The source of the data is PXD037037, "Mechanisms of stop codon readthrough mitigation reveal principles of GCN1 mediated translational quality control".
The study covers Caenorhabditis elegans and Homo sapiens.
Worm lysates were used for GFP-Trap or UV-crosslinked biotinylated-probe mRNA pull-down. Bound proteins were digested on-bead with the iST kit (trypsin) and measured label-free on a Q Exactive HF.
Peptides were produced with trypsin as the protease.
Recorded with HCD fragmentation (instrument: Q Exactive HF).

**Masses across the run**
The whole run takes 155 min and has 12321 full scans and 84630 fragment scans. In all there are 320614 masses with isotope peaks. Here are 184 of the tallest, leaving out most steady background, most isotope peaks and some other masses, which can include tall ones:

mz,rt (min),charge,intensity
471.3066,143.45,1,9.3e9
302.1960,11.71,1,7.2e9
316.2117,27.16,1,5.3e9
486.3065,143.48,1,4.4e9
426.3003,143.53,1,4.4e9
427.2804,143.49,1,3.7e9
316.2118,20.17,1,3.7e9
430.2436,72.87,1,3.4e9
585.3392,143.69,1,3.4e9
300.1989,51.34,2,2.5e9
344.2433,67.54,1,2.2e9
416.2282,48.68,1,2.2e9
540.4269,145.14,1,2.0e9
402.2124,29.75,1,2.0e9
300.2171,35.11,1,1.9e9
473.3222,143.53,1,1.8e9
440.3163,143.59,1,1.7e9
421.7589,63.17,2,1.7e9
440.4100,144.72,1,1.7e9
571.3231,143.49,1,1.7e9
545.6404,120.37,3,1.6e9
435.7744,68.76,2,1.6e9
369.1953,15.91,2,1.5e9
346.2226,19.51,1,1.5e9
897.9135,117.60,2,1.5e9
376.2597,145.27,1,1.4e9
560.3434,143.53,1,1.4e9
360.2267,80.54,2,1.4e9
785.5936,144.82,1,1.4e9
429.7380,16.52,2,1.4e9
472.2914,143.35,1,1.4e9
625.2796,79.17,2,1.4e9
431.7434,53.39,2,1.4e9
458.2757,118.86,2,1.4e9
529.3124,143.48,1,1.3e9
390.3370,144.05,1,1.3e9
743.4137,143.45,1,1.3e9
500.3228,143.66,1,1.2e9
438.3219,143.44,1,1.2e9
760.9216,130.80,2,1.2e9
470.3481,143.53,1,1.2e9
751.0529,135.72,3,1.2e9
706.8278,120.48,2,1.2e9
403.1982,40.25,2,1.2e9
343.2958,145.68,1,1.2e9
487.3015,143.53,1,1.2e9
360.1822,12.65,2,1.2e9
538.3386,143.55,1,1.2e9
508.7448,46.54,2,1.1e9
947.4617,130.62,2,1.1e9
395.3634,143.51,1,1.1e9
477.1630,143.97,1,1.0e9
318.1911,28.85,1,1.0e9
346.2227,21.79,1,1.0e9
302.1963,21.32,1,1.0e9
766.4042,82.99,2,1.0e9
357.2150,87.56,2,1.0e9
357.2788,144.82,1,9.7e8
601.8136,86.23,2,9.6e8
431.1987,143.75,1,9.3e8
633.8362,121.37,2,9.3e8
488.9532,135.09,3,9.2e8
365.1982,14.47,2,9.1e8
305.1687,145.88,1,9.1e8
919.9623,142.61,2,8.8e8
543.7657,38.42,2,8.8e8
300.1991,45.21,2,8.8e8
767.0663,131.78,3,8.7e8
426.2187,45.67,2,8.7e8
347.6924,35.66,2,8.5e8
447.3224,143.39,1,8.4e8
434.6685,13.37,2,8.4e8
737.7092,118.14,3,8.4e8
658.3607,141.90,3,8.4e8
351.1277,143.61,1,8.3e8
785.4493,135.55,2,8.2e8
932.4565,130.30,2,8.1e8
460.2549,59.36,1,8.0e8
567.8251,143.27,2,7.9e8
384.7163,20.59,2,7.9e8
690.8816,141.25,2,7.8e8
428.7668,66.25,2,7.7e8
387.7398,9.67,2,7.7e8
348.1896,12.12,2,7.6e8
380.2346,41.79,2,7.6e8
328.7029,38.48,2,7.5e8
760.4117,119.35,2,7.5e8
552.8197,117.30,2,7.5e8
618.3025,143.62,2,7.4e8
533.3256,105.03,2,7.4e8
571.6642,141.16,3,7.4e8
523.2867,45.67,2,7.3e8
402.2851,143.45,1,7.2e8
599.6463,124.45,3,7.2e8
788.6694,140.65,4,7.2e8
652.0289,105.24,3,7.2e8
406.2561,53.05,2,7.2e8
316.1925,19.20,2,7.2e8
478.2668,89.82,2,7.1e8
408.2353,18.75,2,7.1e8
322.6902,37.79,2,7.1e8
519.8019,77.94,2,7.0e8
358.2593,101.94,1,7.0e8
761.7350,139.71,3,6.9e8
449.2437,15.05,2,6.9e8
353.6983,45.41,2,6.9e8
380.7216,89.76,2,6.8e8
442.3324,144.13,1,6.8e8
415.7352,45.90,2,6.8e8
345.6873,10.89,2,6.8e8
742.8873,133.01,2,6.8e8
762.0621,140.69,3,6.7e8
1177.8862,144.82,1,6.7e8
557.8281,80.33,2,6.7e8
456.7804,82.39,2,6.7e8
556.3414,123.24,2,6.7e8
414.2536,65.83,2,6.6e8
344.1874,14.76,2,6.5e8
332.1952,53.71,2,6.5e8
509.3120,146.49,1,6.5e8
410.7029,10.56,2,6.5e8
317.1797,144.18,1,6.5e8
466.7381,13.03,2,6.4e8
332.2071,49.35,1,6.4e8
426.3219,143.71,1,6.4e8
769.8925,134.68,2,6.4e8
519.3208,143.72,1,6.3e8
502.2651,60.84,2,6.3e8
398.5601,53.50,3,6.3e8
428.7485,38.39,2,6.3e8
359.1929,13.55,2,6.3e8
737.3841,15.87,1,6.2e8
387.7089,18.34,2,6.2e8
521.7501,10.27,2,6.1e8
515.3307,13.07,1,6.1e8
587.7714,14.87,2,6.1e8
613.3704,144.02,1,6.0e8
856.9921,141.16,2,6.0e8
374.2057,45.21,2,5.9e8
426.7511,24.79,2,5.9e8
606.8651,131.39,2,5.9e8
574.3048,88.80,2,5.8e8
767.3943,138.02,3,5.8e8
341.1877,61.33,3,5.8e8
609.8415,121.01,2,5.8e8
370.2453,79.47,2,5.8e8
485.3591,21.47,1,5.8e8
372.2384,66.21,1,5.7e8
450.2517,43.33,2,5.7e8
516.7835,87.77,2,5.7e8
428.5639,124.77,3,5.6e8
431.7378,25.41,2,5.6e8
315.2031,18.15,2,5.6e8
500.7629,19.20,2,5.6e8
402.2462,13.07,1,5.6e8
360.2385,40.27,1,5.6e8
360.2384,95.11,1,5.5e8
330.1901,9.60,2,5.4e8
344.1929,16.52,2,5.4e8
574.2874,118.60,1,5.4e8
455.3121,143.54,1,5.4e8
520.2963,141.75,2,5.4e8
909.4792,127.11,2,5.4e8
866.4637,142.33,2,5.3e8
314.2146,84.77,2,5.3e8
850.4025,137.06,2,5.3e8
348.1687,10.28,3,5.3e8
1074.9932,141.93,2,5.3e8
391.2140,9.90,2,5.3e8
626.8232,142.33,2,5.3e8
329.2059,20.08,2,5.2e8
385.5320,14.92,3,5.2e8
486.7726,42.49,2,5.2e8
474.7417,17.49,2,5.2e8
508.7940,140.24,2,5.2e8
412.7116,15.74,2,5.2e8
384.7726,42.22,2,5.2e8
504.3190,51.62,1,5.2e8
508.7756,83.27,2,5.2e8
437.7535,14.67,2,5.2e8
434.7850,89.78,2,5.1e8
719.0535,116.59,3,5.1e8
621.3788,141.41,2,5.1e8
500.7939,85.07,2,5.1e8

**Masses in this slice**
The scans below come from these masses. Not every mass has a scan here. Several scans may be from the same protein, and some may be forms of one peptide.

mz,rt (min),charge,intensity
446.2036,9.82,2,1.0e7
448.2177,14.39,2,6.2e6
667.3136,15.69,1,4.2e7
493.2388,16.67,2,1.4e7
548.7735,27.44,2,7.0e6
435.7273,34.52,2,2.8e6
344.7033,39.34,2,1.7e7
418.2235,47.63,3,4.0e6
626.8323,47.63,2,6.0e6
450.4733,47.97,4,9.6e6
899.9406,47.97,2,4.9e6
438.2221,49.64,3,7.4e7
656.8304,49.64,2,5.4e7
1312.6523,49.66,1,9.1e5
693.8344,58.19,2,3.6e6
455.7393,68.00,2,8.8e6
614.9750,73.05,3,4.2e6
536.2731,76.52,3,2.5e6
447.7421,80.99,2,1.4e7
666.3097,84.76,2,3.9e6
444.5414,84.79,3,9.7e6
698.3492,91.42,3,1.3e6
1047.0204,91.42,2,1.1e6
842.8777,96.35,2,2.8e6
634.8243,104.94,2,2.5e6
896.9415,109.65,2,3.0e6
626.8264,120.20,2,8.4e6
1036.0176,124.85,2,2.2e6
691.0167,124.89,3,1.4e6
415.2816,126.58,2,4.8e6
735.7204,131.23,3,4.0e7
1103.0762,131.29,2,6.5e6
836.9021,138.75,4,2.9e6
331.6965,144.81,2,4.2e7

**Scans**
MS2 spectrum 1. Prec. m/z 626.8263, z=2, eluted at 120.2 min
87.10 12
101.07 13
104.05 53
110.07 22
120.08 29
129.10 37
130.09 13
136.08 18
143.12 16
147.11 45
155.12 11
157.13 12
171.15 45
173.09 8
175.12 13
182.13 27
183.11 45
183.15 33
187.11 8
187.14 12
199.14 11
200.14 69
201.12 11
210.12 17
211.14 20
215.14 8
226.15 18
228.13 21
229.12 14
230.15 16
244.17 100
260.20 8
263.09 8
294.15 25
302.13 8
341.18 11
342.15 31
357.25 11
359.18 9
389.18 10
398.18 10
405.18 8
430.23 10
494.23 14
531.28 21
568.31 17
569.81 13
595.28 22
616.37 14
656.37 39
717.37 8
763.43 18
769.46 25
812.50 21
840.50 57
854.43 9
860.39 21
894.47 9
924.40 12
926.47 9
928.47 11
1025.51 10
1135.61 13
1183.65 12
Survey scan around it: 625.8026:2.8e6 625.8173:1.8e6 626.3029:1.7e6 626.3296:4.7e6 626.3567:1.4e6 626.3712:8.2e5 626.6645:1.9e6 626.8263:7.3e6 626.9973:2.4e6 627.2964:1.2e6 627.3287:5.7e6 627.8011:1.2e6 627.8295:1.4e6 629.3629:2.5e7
First choice: QVMMFSATLPK
How sure: 99%
From: Spliceosome RNA helicase DDX39B homolog (hel-1, Q18212)
Peak labels: 101.07 -> a1; 104.05 -> immonium M; 120.08 -> immonium F; 129.10 -> y1-H2O; 130.09 -> y1-NH3; 147.11 -> y1; 200.14 -> a2; 210.12 -> b2-H2O; 226.15 -> y2-H2O; 228.13 -> b2; 244.17 -> y2; 342.15 -> b3-NH3; 357.25 -> y3; 359.18 -> b3; 616.37 -> y6; 763.43 -> y7; 894.47 -> y8; 1025.51 -> y9

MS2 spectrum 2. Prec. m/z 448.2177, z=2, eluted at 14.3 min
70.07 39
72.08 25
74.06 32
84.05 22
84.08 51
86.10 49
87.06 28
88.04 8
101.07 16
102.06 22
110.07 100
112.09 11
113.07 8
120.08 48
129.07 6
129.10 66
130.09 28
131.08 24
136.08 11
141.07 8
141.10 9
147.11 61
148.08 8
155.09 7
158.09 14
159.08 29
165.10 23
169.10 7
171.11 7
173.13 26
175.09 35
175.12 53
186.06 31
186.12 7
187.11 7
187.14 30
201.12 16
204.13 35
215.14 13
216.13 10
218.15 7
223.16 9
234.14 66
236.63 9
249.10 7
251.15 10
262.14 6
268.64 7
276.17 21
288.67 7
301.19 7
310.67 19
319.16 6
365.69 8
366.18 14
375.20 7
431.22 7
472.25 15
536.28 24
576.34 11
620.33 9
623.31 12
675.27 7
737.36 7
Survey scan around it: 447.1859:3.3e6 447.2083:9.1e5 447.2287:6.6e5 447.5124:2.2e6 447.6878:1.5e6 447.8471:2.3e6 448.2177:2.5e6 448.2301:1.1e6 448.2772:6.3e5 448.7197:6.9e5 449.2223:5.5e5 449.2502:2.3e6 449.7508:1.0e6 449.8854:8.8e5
First choice: TGNSPYTR
How sure: 99%
From: NADH dehydrogenase [ubiquinone] 1 beta subcomplex subunit 6 (ndub-6, Q23597)
Peak labels: 70.07 -> immonium P; 74.06 -> a1; 87.06 -> immonium N; 112.09 -> immonium R-NH3; 131.08 -> a2; 136.08 -> immonium Y; 141.07 -> b2-H2O; 158.09 -> y1-NH3; 159.08 -> b2; 175.12 -> y1; 268.64 -> y4(2+); 276.17 -> y2; 536.28 -> y4; 623.31 -> y5; 737.36 -> y6

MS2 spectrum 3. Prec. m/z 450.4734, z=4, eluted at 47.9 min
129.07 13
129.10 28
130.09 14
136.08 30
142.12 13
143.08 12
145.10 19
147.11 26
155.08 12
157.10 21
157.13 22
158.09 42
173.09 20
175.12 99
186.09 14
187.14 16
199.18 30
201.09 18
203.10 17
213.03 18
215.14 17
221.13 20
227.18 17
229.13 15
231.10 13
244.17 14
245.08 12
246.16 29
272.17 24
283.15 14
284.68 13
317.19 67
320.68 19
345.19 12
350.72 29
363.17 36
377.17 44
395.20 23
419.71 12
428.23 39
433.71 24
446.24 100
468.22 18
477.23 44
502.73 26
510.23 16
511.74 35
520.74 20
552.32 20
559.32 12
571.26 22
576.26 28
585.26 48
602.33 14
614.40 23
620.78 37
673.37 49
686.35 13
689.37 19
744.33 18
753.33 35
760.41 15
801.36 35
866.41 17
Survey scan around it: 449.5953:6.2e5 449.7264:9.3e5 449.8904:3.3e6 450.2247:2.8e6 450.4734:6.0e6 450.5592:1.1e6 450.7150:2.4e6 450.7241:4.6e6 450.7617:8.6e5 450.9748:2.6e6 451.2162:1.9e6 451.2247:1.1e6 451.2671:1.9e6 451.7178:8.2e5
First choice: SNEREHLSSEALEAAR
How sure: 99%
From: Large ribosomal subunit protein uL16 (rpl-10L, Q09533)
Peak labels: 143.08 -> int AA; 158.09 -> y1-NH3; 173.09 -> int EA-CO; 175.12 -> y1; 201.09 -> int EA; 229.13 -> y2-NH3; 246.16 -> y2; 317.19 -> y3; 377.17 -> b6(2+); 395.20 -> y11(3+); 428.23 -> y4-H2O; 433.71 -> b7(2+); 446.24 -> y4; 468.22 -> b8-H2O(2+); 477.23 -> b8(2+); 511.74 -> b9-H2O(2+); 520.74 -> b9(2+); 559.32 -> y5; 576.26 -> b10-H2O(2+); 585.26 -> b10(2+); 620.78 -> b11(2+); 753.33 -> b6; 866.41 -> b7

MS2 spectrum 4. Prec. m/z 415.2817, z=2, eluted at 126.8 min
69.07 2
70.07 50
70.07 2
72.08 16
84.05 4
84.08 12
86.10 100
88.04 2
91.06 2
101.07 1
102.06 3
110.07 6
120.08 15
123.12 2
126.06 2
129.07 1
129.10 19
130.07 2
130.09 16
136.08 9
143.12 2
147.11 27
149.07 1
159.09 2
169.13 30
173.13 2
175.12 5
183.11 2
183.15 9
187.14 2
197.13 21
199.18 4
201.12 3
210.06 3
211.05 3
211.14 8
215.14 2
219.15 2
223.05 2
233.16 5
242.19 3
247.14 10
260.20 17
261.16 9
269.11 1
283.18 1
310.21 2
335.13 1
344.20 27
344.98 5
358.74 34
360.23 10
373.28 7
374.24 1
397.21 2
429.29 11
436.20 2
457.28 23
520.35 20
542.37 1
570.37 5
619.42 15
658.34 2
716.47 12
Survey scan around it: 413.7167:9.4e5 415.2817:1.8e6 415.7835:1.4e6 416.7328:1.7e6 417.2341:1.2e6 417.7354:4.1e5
First choice: LPVFLIK
How sure: 99%
From: Heat shock transcription factor hsf-1 (hsf-1, G5EFT5)
Peak labels: 70.07 -> immonium P; 72.08 -> immonium V; 84.08 -> immonium K-NH3; 86.10 -> immonium L/I; 120.08 -> immonium F; 129.10 -> y1-H2O; 130.09 -> y1-NH3; 147.11 -> y1; 169.13 -> int PV-CO; 183.15 -> a2; 197.13 -> int PV; 211.14 -> b2; 219.15 -> int VF-CO; 233.16 -> int FL-CO; 242.19 -> y2-H2O; 247.14 -> int VF; 260.20 -> y2; 261.16 -> int FL; 310.21 -> b3; 344.20 -> int PVF; 358.74 -> y6(2+); 360.23 -> int VFL; 373.28 -> y3; 374.24 -> int FLI; 429.29 -> a4; 457.28 -> b4; 520.35 -> y4; 542.37 -> a5; 570.37 -> b5; 619.42 -> y5; 716.47 -> y6

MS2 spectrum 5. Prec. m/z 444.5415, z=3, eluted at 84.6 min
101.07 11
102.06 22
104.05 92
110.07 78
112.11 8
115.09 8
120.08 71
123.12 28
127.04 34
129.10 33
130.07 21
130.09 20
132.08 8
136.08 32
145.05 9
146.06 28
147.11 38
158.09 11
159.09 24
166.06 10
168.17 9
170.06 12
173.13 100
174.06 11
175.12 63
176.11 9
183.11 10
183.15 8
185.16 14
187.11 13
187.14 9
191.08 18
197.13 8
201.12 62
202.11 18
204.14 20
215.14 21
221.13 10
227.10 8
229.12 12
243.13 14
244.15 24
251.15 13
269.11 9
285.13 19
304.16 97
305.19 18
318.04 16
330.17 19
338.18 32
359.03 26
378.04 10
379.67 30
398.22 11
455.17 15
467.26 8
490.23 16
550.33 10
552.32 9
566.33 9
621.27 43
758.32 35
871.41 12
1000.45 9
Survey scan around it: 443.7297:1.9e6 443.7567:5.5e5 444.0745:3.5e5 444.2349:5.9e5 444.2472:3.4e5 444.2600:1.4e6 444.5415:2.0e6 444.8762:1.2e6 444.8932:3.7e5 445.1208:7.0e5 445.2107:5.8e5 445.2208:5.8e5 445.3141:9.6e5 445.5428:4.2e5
First choice: MSLELHMADER
How sure: 99%
From: NADH dehydrogenase [ubiquinone] 1 beta subcomplex subunit 6 (ndub-6, Q23597)
Peak labels: 102.06 -> immonium E; 104.05 -> immonium M; 110.07 -> immonium H; 158.09 -> y1-NH3; 175.12 -> y1; 191.08 -> a2; 304.16 -> y2; 330.17 -> int SLE; 379.67 -> y6(2+); 455.17 -> int HMAD; 490.23 -> y4; 621.27 -> y5; 758.32 -> y6; 871.41 -> y7; 1000.45 -> y8

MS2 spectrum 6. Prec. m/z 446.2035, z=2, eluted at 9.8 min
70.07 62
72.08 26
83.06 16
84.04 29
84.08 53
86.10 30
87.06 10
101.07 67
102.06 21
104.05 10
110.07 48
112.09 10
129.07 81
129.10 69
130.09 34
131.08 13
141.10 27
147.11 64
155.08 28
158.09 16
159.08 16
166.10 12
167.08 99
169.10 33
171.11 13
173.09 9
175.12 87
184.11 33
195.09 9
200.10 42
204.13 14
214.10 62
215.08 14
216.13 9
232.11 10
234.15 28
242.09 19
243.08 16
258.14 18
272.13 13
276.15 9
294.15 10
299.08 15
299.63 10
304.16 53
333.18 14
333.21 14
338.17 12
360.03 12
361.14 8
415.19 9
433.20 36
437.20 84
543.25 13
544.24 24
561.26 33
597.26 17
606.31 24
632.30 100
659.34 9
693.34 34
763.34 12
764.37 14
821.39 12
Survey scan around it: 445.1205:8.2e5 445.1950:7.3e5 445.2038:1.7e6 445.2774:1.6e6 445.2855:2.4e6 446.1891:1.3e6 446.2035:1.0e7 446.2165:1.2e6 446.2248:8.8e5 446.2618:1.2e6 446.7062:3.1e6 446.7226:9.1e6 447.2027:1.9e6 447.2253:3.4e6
First choice: QMAQEER
How sure: 99%
From: Spliceosome RNA helicase DDX39B homolog (hel-1, Q18212)
Peak labels: 84.04 -> immonium E-H2O; 101.07 -> a1; 102.06 -> immonium E; 104.05 -> immonium M; 112.09 -> immonium R-NH3; 158.09 -> y1-NH3; 175.12 -> y1; 232.11 -> a2; 242.09 -> b2-H2O; 243.08 -> b2-NH3; 272.13 -> y4-H2O(2+); 304.16 -> y2; 415.19 -> y3-H2O; 433.20 -> y3; 437.20 -> precursor-H2O(2+); 543.25 -> y4-H2O; 544.24 -> y4-NH3; 561.26 -> y4; 632.30 -> y5; 763.34 -> y6

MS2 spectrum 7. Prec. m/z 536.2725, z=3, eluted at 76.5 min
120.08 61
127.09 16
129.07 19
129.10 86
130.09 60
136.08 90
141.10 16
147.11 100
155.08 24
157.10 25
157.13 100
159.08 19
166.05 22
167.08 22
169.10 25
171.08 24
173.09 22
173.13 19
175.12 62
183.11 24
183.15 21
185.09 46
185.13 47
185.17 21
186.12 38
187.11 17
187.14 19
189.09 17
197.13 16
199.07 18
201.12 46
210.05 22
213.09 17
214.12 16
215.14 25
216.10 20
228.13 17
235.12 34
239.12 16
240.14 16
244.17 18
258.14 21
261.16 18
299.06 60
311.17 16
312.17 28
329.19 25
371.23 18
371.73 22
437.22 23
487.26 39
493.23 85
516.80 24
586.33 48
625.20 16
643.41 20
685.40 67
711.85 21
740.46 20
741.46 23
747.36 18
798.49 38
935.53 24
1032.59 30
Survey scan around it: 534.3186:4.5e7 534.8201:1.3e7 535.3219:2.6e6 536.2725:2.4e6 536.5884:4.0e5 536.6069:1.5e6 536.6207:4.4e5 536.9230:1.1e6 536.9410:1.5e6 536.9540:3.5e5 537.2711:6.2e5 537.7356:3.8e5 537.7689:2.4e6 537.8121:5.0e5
First choice: LAN(+0.98)DC(+57.02)PHIVVGTPGR
How sure: 95%
From: Spliceosome RNA helicase DDX39B homolog (hel-1, Q18212)
Peak labels: 157.13 -> a2; 175.12 -> y1; 185.13 -> b2; 240.14 -> int VGT-H2O; 258.14 -> int VGT; 312.17 -> y3-NH3; 329.19 -> y3; 487.26 -> y5; 516.80 -> y10(2+); 586.33 -> y6; 685.40 -> y7; 711.85 -> y13(2+); 747.36 -> y14(2+); 798.49 -> y8; 935.53 -> y9; 1032.59 -> y10

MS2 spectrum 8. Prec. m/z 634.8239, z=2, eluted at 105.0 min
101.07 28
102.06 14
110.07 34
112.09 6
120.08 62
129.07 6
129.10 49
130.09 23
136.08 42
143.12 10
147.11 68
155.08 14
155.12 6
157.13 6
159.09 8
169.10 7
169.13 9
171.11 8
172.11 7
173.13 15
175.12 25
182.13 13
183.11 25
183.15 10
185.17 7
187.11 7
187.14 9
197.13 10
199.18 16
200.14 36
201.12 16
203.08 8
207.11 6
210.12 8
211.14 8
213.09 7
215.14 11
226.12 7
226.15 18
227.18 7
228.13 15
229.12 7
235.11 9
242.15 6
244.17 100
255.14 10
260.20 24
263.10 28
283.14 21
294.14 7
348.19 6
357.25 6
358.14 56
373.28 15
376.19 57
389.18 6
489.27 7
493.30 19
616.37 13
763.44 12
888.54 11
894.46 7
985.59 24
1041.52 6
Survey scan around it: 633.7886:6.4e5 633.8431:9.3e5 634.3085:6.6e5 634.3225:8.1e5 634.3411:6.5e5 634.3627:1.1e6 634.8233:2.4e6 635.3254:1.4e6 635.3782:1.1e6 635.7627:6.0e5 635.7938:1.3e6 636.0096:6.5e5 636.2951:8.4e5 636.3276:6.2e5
Compared with scan 1, the neutral mass is about 16.00 Da heavier. Shared peaks include scan 1's b2, y1, y2, y3, y6 and y7. Shifted by that mass: that scan's y9 to 1041.52.
First choice: QVM(+15.99)MFSATLPK
How sure: 75%
Runners-up: QVMM(+15.99)FSATLPK (25%)
From: Spliceosome RNA helicase DDX39B homolog (hel-1, Q18212)
Peak labels for the leading candidate: 101.07 -> a1; 120.08 -> immonium F; 129.10 -> y1-H2O; 130.09 -> y1-NH3; 147.11 -> y1; 200.14 -> a2; 210.12 -> b2-H2O; 226.15 -> y2-H2O; 228.13 -> b2; 244.17 -> y2; 357.25 -> y3; 358.14 -> b3-NH3; 616.37 -> y6; 763.44 -> y7; 1041.52 -> y9

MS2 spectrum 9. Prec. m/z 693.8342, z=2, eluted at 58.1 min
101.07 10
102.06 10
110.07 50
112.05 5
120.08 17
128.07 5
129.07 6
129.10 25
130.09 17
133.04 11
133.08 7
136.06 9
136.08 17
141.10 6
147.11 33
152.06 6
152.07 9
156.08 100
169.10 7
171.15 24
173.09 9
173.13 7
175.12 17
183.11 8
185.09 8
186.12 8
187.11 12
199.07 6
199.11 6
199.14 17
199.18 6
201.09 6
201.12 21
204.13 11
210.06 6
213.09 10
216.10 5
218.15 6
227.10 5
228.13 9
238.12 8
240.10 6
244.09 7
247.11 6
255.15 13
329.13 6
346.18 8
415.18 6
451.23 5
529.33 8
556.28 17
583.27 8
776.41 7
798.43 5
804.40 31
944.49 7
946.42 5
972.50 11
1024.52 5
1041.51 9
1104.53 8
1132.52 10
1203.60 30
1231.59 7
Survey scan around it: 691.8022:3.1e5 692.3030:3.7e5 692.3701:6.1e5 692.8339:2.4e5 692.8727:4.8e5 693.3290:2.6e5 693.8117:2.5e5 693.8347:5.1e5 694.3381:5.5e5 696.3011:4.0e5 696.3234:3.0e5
First choice: RANVDTFPAC(+57.02)VH
How sure: 99%
From: Large ribosomal subunit protein uL16 (rpl-10L, Q09533)
Peak labels: 110.07 -> immonium H; 120.08 -> immonium F; 133.04 -> immonium C(cam); 156.08 -> y1; 255.15 -> y2; 329.13 -> int PAC(+57.02); 415.18 -> y3; 451.23 -> b8(2+); 556.28 -> b5; 583.27 -> y5; 776.41 -> a7; 804.40 -> b7; 946.42 -> y8; 972.50 -> b9; 1104.53 -> a10; 1132.52 -> b10; 1203.60 -> a11; 1231.59 -> b11

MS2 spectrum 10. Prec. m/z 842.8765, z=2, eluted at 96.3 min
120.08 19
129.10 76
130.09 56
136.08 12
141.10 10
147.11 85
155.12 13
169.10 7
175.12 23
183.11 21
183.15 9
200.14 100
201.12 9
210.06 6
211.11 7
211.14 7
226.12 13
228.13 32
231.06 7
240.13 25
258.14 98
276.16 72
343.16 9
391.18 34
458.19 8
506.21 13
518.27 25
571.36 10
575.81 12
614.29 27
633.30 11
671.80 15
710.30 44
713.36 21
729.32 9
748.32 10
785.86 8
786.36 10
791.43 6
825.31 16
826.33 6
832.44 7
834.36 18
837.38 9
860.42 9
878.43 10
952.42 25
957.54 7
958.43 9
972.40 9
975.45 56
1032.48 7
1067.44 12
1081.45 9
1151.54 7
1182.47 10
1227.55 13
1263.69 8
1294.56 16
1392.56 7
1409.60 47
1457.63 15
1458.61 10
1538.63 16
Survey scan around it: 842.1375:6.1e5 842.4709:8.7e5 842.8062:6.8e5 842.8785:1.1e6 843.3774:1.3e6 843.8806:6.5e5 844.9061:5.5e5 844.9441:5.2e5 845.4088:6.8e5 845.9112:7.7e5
First choice: unassigned

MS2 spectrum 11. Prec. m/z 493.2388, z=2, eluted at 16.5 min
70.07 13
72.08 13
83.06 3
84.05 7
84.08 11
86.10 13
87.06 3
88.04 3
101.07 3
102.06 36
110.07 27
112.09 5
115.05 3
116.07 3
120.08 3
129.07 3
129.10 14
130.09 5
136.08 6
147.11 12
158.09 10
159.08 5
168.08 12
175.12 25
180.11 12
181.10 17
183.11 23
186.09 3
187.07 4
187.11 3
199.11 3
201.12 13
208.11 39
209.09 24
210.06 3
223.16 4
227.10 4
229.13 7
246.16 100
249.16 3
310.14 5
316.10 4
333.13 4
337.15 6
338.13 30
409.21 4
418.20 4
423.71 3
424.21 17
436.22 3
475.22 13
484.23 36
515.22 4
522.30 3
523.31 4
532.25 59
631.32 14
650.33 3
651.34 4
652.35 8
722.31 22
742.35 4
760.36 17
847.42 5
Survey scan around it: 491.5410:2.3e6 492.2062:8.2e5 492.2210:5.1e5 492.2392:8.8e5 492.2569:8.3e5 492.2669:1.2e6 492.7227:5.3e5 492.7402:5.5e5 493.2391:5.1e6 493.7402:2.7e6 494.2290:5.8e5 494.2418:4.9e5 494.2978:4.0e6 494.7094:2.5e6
First choice: QPEVGGGDAR
How sure: 99%
From: Spliceosome RNA helicase DDX39B homolog (hel-1, Q18212)
Peak labels: 70.07 -> immonium P; 72.08 -> immonium V; 84.05 -> immonium E-H2O; 87.06 -> int GG-CO; 88.04 -> immonium D; 101.07 -> a1; 102.06 -> immonium E; 112.09 -> immonium R-NH3; 115.05 -> int GG; 158.09 -> y1-NH3; 159.08 -> int DA-CO; 175.12 -> y1; 187.07 -> int DA; 199.11 -> int PE-CO; 208.11 -> b2-H2O; 209.09 -> b2-NH3; 227.10 -> int PE; 229.13 -> y2-NH3; 246.16 -> y2; 337.15 -> b3-H2O; 338.13 -> b3-NH3; 418.20 -> y4; 436.22 -> b4-H2O; 475.22 -> y5; 484.23 -> precursor-H2O(2+); 515.22 -> y6-NH3; 532.25 -> y6; 631.32 -> y7; 722.31 -> b8-H2O; 742.35 -> y8-H2O; 760.36 -> y8

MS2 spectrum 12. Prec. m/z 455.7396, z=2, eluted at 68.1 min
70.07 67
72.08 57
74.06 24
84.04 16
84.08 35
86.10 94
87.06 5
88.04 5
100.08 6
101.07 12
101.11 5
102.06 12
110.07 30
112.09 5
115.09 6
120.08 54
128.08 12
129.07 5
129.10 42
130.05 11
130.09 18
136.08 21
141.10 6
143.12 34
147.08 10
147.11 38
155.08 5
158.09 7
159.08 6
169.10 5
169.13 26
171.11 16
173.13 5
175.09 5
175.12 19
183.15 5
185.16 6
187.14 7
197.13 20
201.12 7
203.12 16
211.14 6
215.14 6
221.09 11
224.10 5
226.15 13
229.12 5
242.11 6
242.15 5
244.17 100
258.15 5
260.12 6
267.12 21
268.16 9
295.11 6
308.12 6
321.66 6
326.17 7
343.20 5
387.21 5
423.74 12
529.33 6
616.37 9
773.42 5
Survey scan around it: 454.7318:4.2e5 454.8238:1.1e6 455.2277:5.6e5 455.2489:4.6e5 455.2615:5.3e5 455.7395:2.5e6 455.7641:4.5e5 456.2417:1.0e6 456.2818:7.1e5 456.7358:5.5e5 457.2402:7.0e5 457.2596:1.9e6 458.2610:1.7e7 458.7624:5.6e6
Against scan 1, the neutral mass is about 342.17 Da lighter. Recurring here: that scan's y1, y2 and y6.
First choice: M(+15.99)FSATLPK
How sure: 98%
From: Spliceosome RNA helicase DDX39B homolog (hel-1, Q18212)
Peak labels: 70.07 -> immonium P; 74.06 -> immonium T; 84.08 -> immonium K-NH3; 86.10 -> immonium L/I; 101.11 -> immonium K; 120.08 -> immonium F; 129.10 -> y1-H2O; 130.09 -> y1-NH3; 147.11 -> y1; 226.15 -> y2-H2O; 242.11 -> int SAT-H2O; 244.17 -> y2; 260.12 -> int SAT; 267.12 -> a2; 295.11 -> b2; 423.74 -> precursor-CH4SO(2+); 529.33 -> y5; 616.37 -> y6

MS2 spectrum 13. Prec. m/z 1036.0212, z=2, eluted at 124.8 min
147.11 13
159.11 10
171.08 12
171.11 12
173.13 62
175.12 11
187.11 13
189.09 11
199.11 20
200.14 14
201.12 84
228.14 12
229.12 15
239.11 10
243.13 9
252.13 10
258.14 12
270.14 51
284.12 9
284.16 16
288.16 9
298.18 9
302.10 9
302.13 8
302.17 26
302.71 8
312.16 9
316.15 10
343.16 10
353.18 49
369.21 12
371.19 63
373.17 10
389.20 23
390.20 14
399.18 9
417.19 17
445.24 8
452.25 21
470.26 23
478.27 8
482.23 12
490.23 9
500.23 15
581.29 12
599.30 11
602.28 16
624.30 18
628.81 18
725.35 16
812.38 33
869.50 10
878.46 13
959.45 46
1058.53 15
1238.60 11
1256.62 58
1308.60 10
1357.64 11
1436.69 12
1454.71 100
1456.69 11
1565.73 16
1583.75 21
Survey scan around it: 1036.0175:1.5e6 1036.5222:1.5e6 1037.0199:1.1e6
First choice: TVTSVEPTPTVFSTSFQDK
How sure: 99%
From: PNPLA domain-containing protein (ipla-6, Q8MXR3)
Peak labels: 147.11 -> y1; 159.11 -> int SV-CO; 171.08 -> int TS-H2O; 171.11 -> int PT-CO; 173.13 -> a2; 187.11 -> int SV; 189.09 -> int TS; 199.11 -> int PT; 201.12 -> b2; 229.12 -> int VE; 270.14 -> int VTS-H2O; 284.16 -> b3-H2O; 288.16 -> int VTS; 298.18 -> int PTV; 302.17 -> b3; 316.15 -> int SVE; 371.19 -> b4-H2O; 373.17 -> y3-NH3; 389.20 -> b4; 390.20 -> y3; 445.24 -> int PTVF; 470.26 -> b5-H2O; 599.30 -> b6-H2O; 624.30 -> y5; 628.81 -> y11(2+); 725.35 -> y6; 812.38 -> y7; 959.45 -> y8; 1058.53 -> y9; 1238.60 -> y11-H2O; 1256.62 -> y11; 1436.69 -> y13-H2O; 1454.71 -> y13; 1565.73 -> y14-H2O; 1583.75 -> y14

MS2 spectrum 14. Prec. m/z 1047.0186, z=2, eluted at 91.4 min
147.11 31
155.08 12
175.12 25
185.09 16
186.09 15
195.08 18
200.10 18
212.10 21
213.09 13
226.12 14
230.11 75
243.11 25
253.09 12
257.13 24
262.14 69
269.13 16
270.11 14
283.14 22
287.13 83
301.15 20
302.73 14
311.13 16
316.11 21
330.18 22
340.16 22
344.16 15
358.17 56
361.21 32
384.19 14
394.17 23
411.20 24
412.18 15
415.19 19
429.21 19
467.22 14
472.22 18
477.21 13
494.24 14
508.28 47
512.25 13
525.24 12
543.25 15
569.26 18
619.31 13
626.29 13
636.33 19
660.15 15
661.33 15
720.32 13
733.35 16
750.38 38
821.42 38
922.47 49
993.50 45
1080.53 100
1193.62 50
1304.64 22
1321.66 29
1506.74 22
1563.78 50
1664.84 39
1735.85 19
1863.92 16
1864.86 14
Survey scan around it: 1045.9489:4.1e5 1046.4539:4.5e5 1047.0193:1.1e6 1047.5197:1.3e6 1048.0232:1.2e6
First choice: TQGAATGGQQLSATANQFVDK
How sure: 99%
From: Serine/threonine-protein phosphatase 2A regulatory subunit pptr-1 (pptr-1, O18178)
Peak labels: 147.11 -> y1; 186.09 -> int QG; 200.10 -> int GAA; 212.10 -> b2-H2O; 213.09 -> b2-NH3; 230.11 -> b2; 243.11 -> int NQ; 257.13 -> int QQ; 262.14 -> y2; 269.13 -> b3-H2O; 270.11 -> b3-NH3; 287.13 -> b3; 301.15 -> int GAAT; 330.18 -> a4; 340.16 -> b4-H2O; 344.16 -> int TGGQ; 358.17 -> b4; 361.21 -> y3; 411.20 -> b5-H2O; 412.18 -> b5-NH3; 415.19 -> int TANQ; 429.21 -> b5; 508.28 -> y4; 512.25 -> b6-H2O; 569.26 -> b7-H2O; 619.31 -> y5-NH3; 626.29 -> b8-H2O; 636.33 -> y5; 733.35 -> y6-NH3; 750.38 -> y6; 821.42 -> y7; 922.47 -> y8; 993.50 -> y9; 1080.53 -> y10; 1193.62 -> y11; 1304.64 -> y12-NH3; 1321.66 -> y12; 1506.74 -> y14; 1563.78 -> y15; 1664.84 -> y16; 1735.85 -> y17; 1863.92 -> y19

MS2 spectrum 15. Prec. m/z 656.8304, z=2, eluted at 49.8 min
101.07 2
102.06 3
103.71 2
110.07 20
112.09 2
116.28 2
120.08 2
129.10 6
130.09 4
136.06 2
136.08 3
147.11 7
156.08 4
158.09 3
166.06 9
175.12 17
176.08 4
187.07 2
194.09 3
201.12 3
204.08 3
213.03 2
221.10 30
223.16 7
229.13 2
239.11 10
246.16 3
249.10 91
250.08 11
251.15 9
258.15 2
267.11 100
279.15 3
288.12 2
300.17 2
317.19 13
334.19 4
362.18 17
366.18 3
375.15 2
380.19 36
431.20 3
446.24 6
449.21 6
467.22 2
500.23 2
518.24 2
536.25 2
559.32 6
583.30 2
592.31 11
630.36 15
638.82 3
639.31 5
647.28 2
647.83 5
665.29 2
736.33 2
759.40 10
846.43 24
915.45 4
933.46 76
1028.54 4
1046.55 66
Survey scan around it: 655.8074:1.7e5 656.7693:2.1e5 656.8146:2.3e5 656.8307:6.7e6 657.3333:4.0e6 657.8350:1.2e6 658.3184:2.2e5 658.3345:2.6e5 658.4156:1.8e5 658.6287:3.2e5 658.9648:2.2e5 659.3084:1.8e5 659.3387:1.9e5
Compared with scan 3, this peptide measures about 486.22 Da lighter. Recurring here: scan 3's y1, y2, y3, y4 and y5. Moved by the same mass: scan 3's b6 to 267.11 (b2 here), b7 to 380.19 (b3 here).
First choice: EHLSSEALEAAR
How sure: 99%
From: Large ribosomal subunit protein uL16 (rpl-10L, Q09533)
Peak labels: 102.06 -> a1; 110.07 -> immonium H; 112.09 -> immonium R-NH3; 158.09 -> y1-NH3; 175.12 -> y1; 201.12 -> int LS; 223.16 -> int HL-CO; 229.13 -> y2-NH3; 239.11 -> a2; 246.16 -> y2; 249.10 -> b2-H2O; 251.15 -> int HL; 267.11 -> b2; 288.12 -> int SEA; 300.17 -> y3-NH3; 317.19 -> y3; 362.18 -> b3-H2O; 375.15 -> int SSEA; 380.19 -> b3; 446.24 -> y4; 449.21 -> b4-H2O; 467.22 -> b4; 536.25 -> b5-H2O; 559.32 -> y5; 583.30 -> y11-H2O(2+); 592.31 -> y11(2+); 630.36 -> y6; 665.29 -> b6-H2O; 736.33 -> b7-H2O; 759.40 -> y7; 846.43 -> y8; 915.45 -> y9-H2O; 933.46 -> y9; 1028.54 -> y10-H2O; 1046.55 -> y10

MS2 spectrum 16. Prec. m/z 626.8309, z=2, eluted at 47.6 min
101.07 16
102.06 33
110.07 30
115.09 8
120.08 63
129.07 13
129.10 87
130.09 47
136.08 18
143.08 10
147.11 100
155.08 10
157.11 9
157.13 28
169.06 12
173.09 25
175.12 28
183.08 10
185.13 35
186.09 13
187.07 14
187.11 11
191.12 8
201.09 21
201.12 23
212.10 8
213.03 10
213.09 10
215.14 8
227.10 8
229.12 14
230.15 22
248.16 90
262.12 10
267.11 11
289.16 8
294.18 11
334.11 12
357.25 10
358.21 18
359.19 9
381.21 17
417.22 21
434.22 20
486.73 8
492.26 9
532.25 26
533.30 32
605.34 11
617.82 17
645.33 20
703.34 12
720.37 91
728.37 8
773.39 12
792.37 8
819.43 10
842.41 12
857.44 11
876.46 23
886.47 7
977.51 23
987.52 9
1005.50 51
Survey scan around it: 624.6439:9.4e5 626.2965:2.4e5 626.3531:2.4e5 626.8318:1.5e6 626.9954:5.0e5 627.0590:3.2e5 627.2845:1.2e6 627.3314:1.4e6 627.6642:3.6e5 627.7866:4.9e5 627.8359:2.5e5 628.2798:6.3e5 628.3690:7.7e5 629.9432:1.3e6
First choice: RTAYLDVGETK
How sure: 99%
From: NADH dehydrogenase [ubiquinone] 1 beta subcomplex subunit 6 (ndub-6, Q23597)
Peak labels: 102.06 -> immonium E; 129.10 -> y1-H2O; 130.09 -> y1-NH3; 136.08 -> immonium Y; 147.11 -> y1; 155.08 -> int TA-H2O; 169.06 -> int GE-H2O; 173.09 -> int TA; 187.07 -> int GE; 201.12 -> int LD-CO; 229.12 -> int LD; 230.15 -> y2-H2O; 248.16 -> y2; 359.19 -> y3-H2O; 434.22 -> y4; 492.26 -> b4; 533.30 -> y5; 605.34 -> b5; 617.82 -> precursor-H2O(2+); 703.34 -> b6-NH3; 720.37 -> b6; 819.43 -> b7; 876.46 -> b8; 977.51 -> y9-H2O; 1005.50 -> b9

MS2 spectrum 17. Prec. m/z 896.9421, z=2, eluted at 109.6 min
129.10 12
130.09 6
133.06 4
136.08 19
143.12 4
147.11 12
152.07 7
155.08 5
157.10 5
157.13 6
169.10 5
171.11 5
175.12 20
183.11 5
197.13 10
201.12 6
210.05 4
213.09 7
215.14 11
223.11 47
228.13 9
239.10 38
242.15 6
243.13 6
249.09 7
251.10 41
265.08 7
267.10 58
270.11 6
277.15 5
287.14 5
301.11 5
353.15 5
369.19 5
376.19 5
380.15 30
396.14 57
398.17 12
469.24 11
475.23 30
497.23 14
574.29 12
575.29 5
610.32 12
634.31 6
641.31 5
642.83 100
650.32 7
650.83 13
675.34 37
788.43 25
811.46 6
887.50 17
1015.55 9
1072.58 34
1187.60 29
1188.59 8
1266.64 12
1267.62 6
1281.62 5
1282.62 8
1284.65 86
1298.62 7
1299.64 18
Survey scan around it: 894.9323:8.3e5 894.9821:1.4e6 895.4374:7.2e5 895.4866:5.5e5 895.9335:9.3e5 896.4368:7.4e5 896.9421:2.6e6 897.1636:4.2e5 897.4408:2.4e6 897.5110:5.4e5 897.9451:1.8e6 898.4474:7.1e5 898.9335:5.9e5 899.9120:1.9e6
First choice: unidentified

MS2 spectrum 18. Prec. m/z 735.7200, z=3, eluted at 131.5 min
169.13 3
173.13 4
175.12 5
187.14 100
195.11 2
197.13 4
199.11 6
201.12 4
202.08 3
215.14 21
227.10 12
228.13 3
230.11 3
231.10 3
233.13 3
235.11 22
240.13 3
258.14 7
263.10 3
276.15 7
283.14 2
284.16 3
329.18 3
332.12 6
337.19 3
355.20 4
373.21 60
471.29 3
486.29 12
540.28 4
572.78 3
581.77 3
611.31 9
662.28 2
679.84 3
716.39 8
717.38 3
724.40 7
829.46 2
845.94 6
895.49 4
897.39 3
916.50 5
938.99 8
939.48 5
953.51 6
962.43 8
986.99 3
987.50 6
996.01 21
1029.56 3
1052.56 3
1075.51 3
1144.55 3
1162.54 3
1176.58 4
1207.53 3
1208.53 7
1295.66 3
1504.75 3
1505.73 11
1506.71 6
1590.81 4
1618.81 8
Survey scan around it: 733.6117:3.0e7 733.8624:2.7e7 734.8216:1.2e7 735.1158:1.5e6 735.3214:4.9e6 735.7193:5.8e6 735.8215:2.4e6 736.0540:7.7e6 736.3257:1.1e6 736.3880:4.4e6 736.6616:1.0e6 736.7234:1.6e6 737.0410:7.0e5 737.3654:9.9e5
First choice: TLNSVQDRFDISITELPEK
How sure: 99%
From: Spliceosome RNA helicase DDX39B homolog (hel-1, Q18212)
Peak labels: 173.13 -> int IS-CO; 187.14 -> a2; 197.13 -> b2-H2O; 199.11 -> int PE-CO; 201.12 -> int IS; 202.08 -> int NS; 215.14 -> b2; 227.10 -> int PE; 228.13 -> int LN; 231.10 -> int TE; 235.11 -> int FD-CO; 258.14 -> y2-H2O; 263.10 -> int FD; 276.15 -> y2; 329.18 -> b3; 355.20 -> y3-H2O; 373.21 -> y3; 486.29 -> y4; 679.84 -> b12-H2O(2+); 716.39 -> y6; 724.40 -> y12(2+); 829.46 -> y7; 845.94 -> y14(2+); 895.49 -> y15(2+); 916.50 -> y8; 938.99 -> y16(2+); 986.99 -> y17-H2O(2+); 987.50 -> y17-NH3(2+); 996.01 -> y17(2+); 1052.56 -> y18(2+); 1176.58 -> b10; 1590.81 -> b14

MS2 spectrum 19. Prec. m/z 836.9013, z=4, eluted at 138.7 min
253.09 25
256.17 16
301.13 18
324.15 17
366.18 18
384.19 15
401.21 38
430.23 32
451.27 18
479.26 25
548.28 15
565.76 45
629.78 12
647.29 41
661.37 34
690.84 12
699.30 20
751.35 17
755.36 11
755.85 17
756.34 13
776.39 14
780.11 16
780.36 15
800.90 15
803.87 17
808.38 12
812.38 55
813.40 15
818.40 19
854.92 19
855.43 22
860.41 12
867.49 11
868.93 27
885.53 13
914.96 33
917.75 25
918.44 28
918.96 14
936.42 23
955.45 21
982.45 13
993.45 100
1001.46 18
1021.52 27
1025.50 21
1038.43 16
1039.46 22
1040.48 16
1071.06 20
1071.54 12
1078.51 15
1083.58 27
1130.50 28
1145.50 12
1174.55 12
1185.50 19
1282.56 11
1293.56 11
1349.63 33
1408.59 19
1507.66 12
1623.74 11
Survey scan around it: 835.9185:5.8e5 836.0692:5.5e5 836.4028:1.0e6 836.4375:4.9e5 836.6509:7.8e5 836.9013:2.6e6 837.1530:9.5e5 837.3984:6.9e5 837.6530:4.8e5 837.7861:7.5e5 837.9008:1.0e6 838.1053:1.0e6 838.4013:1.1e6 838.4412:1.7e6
First choice: LLDHISDRLDSDEGGIVVDYHGC(+57.02)DLFPER selected as M+2
How sure: 99%
From: Adenylate kinase isoenzyme 6 homolog (E02H1.6, Q09527)
Peak labels: 253.09 -> int DH; 301.13 -> int YH; 366.18 -> int LDH; 384.19 -> y3-NH3; 401.21 -> y3; 451.27 -> a4; 479.26 -> b4; 548.28 -> y4; 565.76 -> y9(2+); 647.29 -> y10(2+); 661.37 -> y5; 690.84 -> b12(2+); 755.36 -> b13(2+); 776.39 -> y6; 803.87 -> y13(2+); 812.38 -> b15(2+); 860.41 -> y14(2+); 868.93 -> b16(2+); 917.75 -> y24(3+); 918.44 -> b17(2+); 936.42 -> y7; 955.45 -> y25(3+); 993.45 -> y8; 1025.50 -> b19(2+); 1039.46 -> y18(2+); 1130.50 -> y9; 1293.56 -> y10; 1408.59 -> y11; 1507.66 -> y12; 1623.74 -> b15

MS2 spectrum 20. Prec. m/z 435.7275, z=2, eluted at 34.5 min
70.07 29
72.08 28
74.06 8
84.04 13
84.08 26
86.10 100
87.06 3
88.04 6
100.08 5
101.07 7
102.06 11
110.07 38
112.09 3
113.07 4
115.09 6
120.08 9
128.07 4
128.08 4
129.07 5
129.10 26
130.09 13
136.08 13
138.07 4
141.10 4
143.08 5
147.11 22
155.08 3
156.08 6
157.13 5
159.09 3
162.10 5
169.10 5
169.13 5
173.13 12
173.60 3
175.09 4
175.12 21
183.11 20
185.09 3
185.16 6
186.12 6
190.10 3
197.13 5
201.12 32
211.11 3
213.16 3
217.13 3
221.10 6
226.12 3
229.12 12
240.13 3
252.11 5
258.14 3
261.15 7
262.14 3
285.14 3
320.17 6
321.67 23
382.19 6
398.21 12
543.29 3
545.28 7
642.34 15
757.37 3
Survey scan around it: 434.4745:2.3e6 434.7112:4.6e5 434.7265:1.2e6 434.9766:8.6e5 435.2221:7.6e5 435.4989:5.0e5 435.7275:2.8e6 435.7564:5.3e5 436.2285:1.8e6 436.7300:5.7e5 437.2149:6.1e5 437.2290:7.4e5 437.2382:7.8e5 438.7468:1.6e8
First choice: IDPFHNK
How sure: 99%
From: Serine/threonine-protein phosphatase 2A regulatory subunit pptr-1 (pptr-1, O18178)
Peak labels: 70.07 -> immonium P; 84.08 -> immonium K-NH3; 86.10 -> immonium L/I; 87.06 -> immonium N; 88.04 -> immonium D; 110.07 -> immonium H; 120.08 -> immonium F; 129.10 -> y1-H2O; 130.09 -> y1-NH3; 147.11 -> y1; 201.12 -> a2; 211.11 -> b2-H2O; 229.12 -> b2; 252.11 -> int HN; 261.15 -> y2; 285.14 -> int FH; 321.67 -> y5(2+); 382.19 -> int PFH; 398.21 -> y3; 545.28 -> y4; 642.34 -> y5

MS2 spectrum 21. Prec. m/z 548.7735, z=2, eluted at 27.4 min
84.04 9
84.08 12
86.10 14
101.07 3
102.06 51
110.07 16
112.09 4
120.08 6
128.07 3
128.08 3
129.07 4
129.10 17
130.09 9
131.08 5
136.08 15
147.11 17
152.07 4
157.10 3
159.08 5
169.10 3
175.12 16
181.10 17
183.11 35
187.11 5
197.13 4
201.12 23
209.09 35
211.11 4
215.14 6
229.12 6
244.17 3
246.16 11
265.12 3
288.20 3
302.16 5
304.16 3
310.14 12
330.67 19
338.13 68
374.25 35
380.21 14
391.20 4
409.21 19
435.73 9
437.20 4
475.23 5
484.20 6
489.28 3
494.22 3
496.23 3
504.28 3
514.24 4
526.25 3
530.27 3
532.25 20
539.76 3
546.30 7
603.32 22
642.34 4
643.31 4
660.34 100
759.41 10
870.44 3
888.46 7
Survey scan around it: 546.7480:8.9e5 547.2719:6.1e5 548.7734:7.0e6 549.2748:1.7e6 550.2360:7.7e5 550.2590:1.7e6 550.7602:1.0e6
First choice: (-17.03)-QPEVGGGDARK
How sure: 99%
From: Spliceosome RNA helicase DDX39B homolog (hel-1, Q18212)
Peak labels: 84.04 -> a1; 84.08 -> immonium K-NH3; 101.07 -> immonium Q; 102.06 -> immonium E; 112.09 -> immonium R-NH3; 129.10 -> y1-H2O; 130.09 -> y1-NH3; 147.11 -> y1; 157.10 -> int VG; 181.10 -> a2; 201.12 -> int EV-CO; 209.09 -> b2; 211.11 -> int EV-H2O; 229.12 -> int EV; 302.16 -> y6(2+); 310.14 -> a3; 330.67 -> y7(2+); 338.13 -> b3; 374.25 -> y3; 380.21 -> y8(2+); 409.21 -> a4; 435.73 -> y9-H2O(2+); 437.20 -> b4; 489.28 -> y4; 494.22 -> b5; 546.30 -> y5; 603.32 -> y6; 642.34 -> y7-H2O; 643.31 -> y7-NH3; 660.34 -> y7; 759.41 -> y8; 870.44 -> y9-H2O; 888.46 -> y9

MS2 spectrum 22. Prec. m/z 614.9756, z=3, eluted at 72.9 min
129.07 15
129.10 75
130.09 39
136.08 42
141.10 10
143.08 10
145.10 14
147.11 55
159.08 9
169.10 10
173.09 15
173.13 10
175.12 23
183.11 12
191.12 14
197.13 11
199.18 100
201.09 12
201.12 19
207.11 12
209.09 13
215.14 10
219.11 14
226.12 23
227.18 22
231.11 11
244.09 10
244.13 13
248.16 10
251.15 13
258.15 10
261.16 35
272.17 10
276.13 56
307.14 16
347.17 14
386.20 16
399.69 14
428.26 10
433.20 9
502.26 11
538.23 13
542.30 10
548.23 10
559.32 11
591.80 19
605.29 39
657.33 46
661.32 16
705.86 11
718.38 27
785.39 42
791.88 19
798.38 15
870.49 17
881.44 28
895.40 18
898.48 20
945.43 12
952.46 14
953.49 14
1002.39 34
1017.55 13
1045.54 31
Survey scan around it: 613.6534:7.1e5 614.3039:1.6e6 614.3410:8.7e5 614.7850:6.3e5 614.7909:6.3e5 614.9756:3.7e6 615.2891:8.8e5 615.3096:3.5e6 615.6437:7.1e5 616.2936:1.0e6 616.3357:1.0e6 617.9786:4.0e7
First choice: RTVAGGDQIFHLDGDNK
How sure: 99%
From: Periplasmic protein (CELE_E04F6.9, Q19064)
Peak labels: 129.10 -> y1-H2O; 130.09 -> y1-NH3; 147.11 -> y1; 244.13 -> y2-NH3; 261.16 -> y2; 399.69 -> y7(2+); 428.26 -> b4; 433.20 -> y4; 542.30 -> b6; 548.23 -> y5; 591.80 -> b11(2+); 657.33 -> b7; 661.32 -> y6; 705.86 -> b13(2+); 785.39 -> b8; 791.88 -> b15(2+); 798.38 -> y7; 870.49 -> a9; 881.44 -> b9-NH3; 898.48 -> b9; 945.43 -> y8; 1017.55 -> a10; 1045.54 -> b10

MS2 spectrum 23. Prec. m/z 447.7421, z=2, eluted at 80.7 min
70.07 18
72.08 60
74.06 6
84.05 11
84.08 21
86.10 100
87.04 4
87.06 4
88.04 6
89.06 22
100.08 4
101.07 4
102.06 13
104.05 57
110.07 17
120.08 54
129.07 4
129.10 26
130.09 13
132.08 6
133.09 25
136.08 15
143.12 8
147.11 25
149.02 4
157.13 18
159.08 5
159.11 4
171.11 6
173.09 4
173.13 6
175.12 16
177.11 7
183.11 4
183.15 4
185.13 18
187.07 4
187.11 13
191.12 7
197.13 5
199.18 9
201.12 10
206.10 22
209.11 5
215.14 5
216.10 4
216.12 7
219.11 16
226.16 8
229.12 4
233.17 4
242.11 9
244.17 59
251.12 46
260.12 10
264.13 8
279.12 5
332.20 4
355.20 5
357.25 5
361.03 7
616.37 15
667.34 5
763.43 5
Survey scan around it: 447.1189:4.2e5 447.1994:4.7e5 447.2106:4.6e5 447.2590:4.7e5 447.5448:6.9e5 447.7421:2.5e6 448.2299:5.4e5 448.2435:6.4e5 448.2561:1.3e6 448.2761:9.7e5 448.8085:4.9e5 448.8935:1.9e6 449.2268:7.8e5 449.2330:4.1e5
Relative to scan 12, the neutral mass is about 16.00 Da lighter. Recurring here: that scan's y1, y2 and y6. Shifted by that mass: scan 12's b2 to 279.12.
First choice: MFSATLPK
How sure: 98%
From: Spliceosome RNA helicase DDX39B homolog (hel-1, Q18212)
Peak labels: 70.07 -> immonium P; 74.06 -> immonium T; 84.08 -> immonium K-NH3; 86.10 -> immonium L/I; 104.05 -> immonium M; 120.08 -> immonium F; 129.10 -> y1-H2O; 130.09 -> y1-NH3; 147.11 -> y1; 159.08 -> int SA; 173.09 -> int AT; 197.13 -> int TL-H2O; 215.14 -> int TL; 226.16 -> y2-H2O; 242.11 -> int SAT-H2O; 244.17 -> y2; 251.12 -> a2; 260.12 -> int SAT; 279.12 -> b2; 357.25 -> y3; 616.37 -> y6; 763.43 -> y7

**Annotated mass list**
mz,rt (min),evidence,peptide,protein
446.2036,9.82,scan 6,QMAQEER,hel-1
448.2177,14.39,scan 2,TGNSPYTR,ndub-6
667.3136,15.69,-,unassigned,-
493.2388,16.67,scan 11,QPEVGGGDAR,hel-1
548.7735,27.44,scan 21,(-17.03)-QPEVGGGDARK,hel-1
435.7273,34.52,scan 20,IDPFHNK,pptr-1
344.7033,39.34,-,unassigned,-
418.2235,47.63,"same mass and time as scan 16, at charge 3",RTAYLDVGETK,ndub-6
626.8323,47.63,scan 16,RTAYLDVGETK,ndub-6
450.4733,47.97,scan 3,SNEREHLSSEALEAAR,rpl-10L
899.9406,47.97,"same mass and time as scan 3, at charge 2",SNEREHLSSEALEAAR,rpl-10L
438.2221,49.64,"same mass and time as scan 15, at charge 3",EHLSSEALEAAR,rpl-10L
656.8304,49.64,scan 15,EHLSSEALEAAR,rpl-10L
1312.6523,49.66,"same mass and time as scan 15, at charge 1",EHLSSEALEAAR,rpl-10L
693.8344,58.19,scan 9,RANVDTFPAC(+57.02)VH,rpl-10L
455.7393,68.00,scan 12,M(+15.99)FSATLPK,hel-1
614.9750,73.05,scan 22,RTVAGGDQIFHLDGDNK,Periplasmic protein (Q19064)
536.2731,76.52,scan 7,LAN(+0.98)DC(+57.02)PHIVVGTPGR,hel-1
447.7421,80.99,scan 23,MFSATLPK,hel-1
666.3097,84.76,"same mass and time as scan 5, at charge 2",MSLELHMADER,ndub-6
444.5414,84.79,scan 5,MSLELHMADER,ndub-6
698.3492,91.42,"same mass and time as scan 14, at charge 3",TQGAATGGQQLSATANQFVDK,pptr-1
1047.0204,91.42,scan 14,TQGAATGGQQLSATANQFVDK,pptr-1
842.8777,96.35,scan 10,unassigned,-
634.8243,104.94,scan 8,QVM(+15.99)MFSATLPK (site uncertain),hel-1
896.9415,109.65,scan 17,unassigned,-
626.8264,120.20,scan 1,QVMMFSATLPK,hel-1
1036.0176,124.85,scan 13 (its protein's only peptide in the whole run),TVTSVEPTPTVFSTSFQDK,ipla-6 (rests on one peptide)
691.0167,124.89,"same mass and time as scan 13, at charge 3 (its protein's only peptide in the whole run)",TVTSVEPTPTVFSTSFQDK,ipla-6 (rests on one peptide)
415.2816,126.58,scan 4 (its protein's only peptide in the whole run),LPVFLIK,hsf-1 (rests on one peptide)
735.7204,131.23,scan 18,TLNSVQDRFDISITELPEK,hel-1
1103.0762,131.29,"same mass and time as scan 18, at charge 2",TLNSVQDRFDISITELPEK,hel-1
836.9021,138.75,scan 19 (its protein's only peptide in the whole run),LLDHISDRLDSDEGGIVVDYHGC(+57.02)DLFPER selected as M+2,E02H1.6 (rests on one peptide)
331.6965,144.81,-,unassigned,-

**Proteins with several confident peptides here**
- Scans 1, 6, 7, 8, 11, 12, 18, 21 and 23: 7 peptides of Spliceosome RNA helicase DDX39B homolog (hel-1, Q18212). These scans cover residues 20-30, 157-171, 219-229, 316-322 and 395-413 of its 425 residues.
- Scans 2, 5 and 16: 3 peptides of NADH dehydrogenase [ubiquinone] 1 beta subcomplex subunit 6 (ndub-6, Q23597). These scans cover residues 11-18, 41-51 and 197-207 of its 210 residues.
- Scans 3, 9 and 15: 3 peptides of Large ribosomal subunit protein uL16 (rpl-10L, Q09533). These scans cover residues 40-51 and 54-69 of its 214 residues.
- Scans 14 and 20: 2 peptides of Serine/threonine-protein phosphatase 2A regulatory subunit pptr-1 (pptr-1, O18178). These scans cover residues 20-47 of its 542 residues.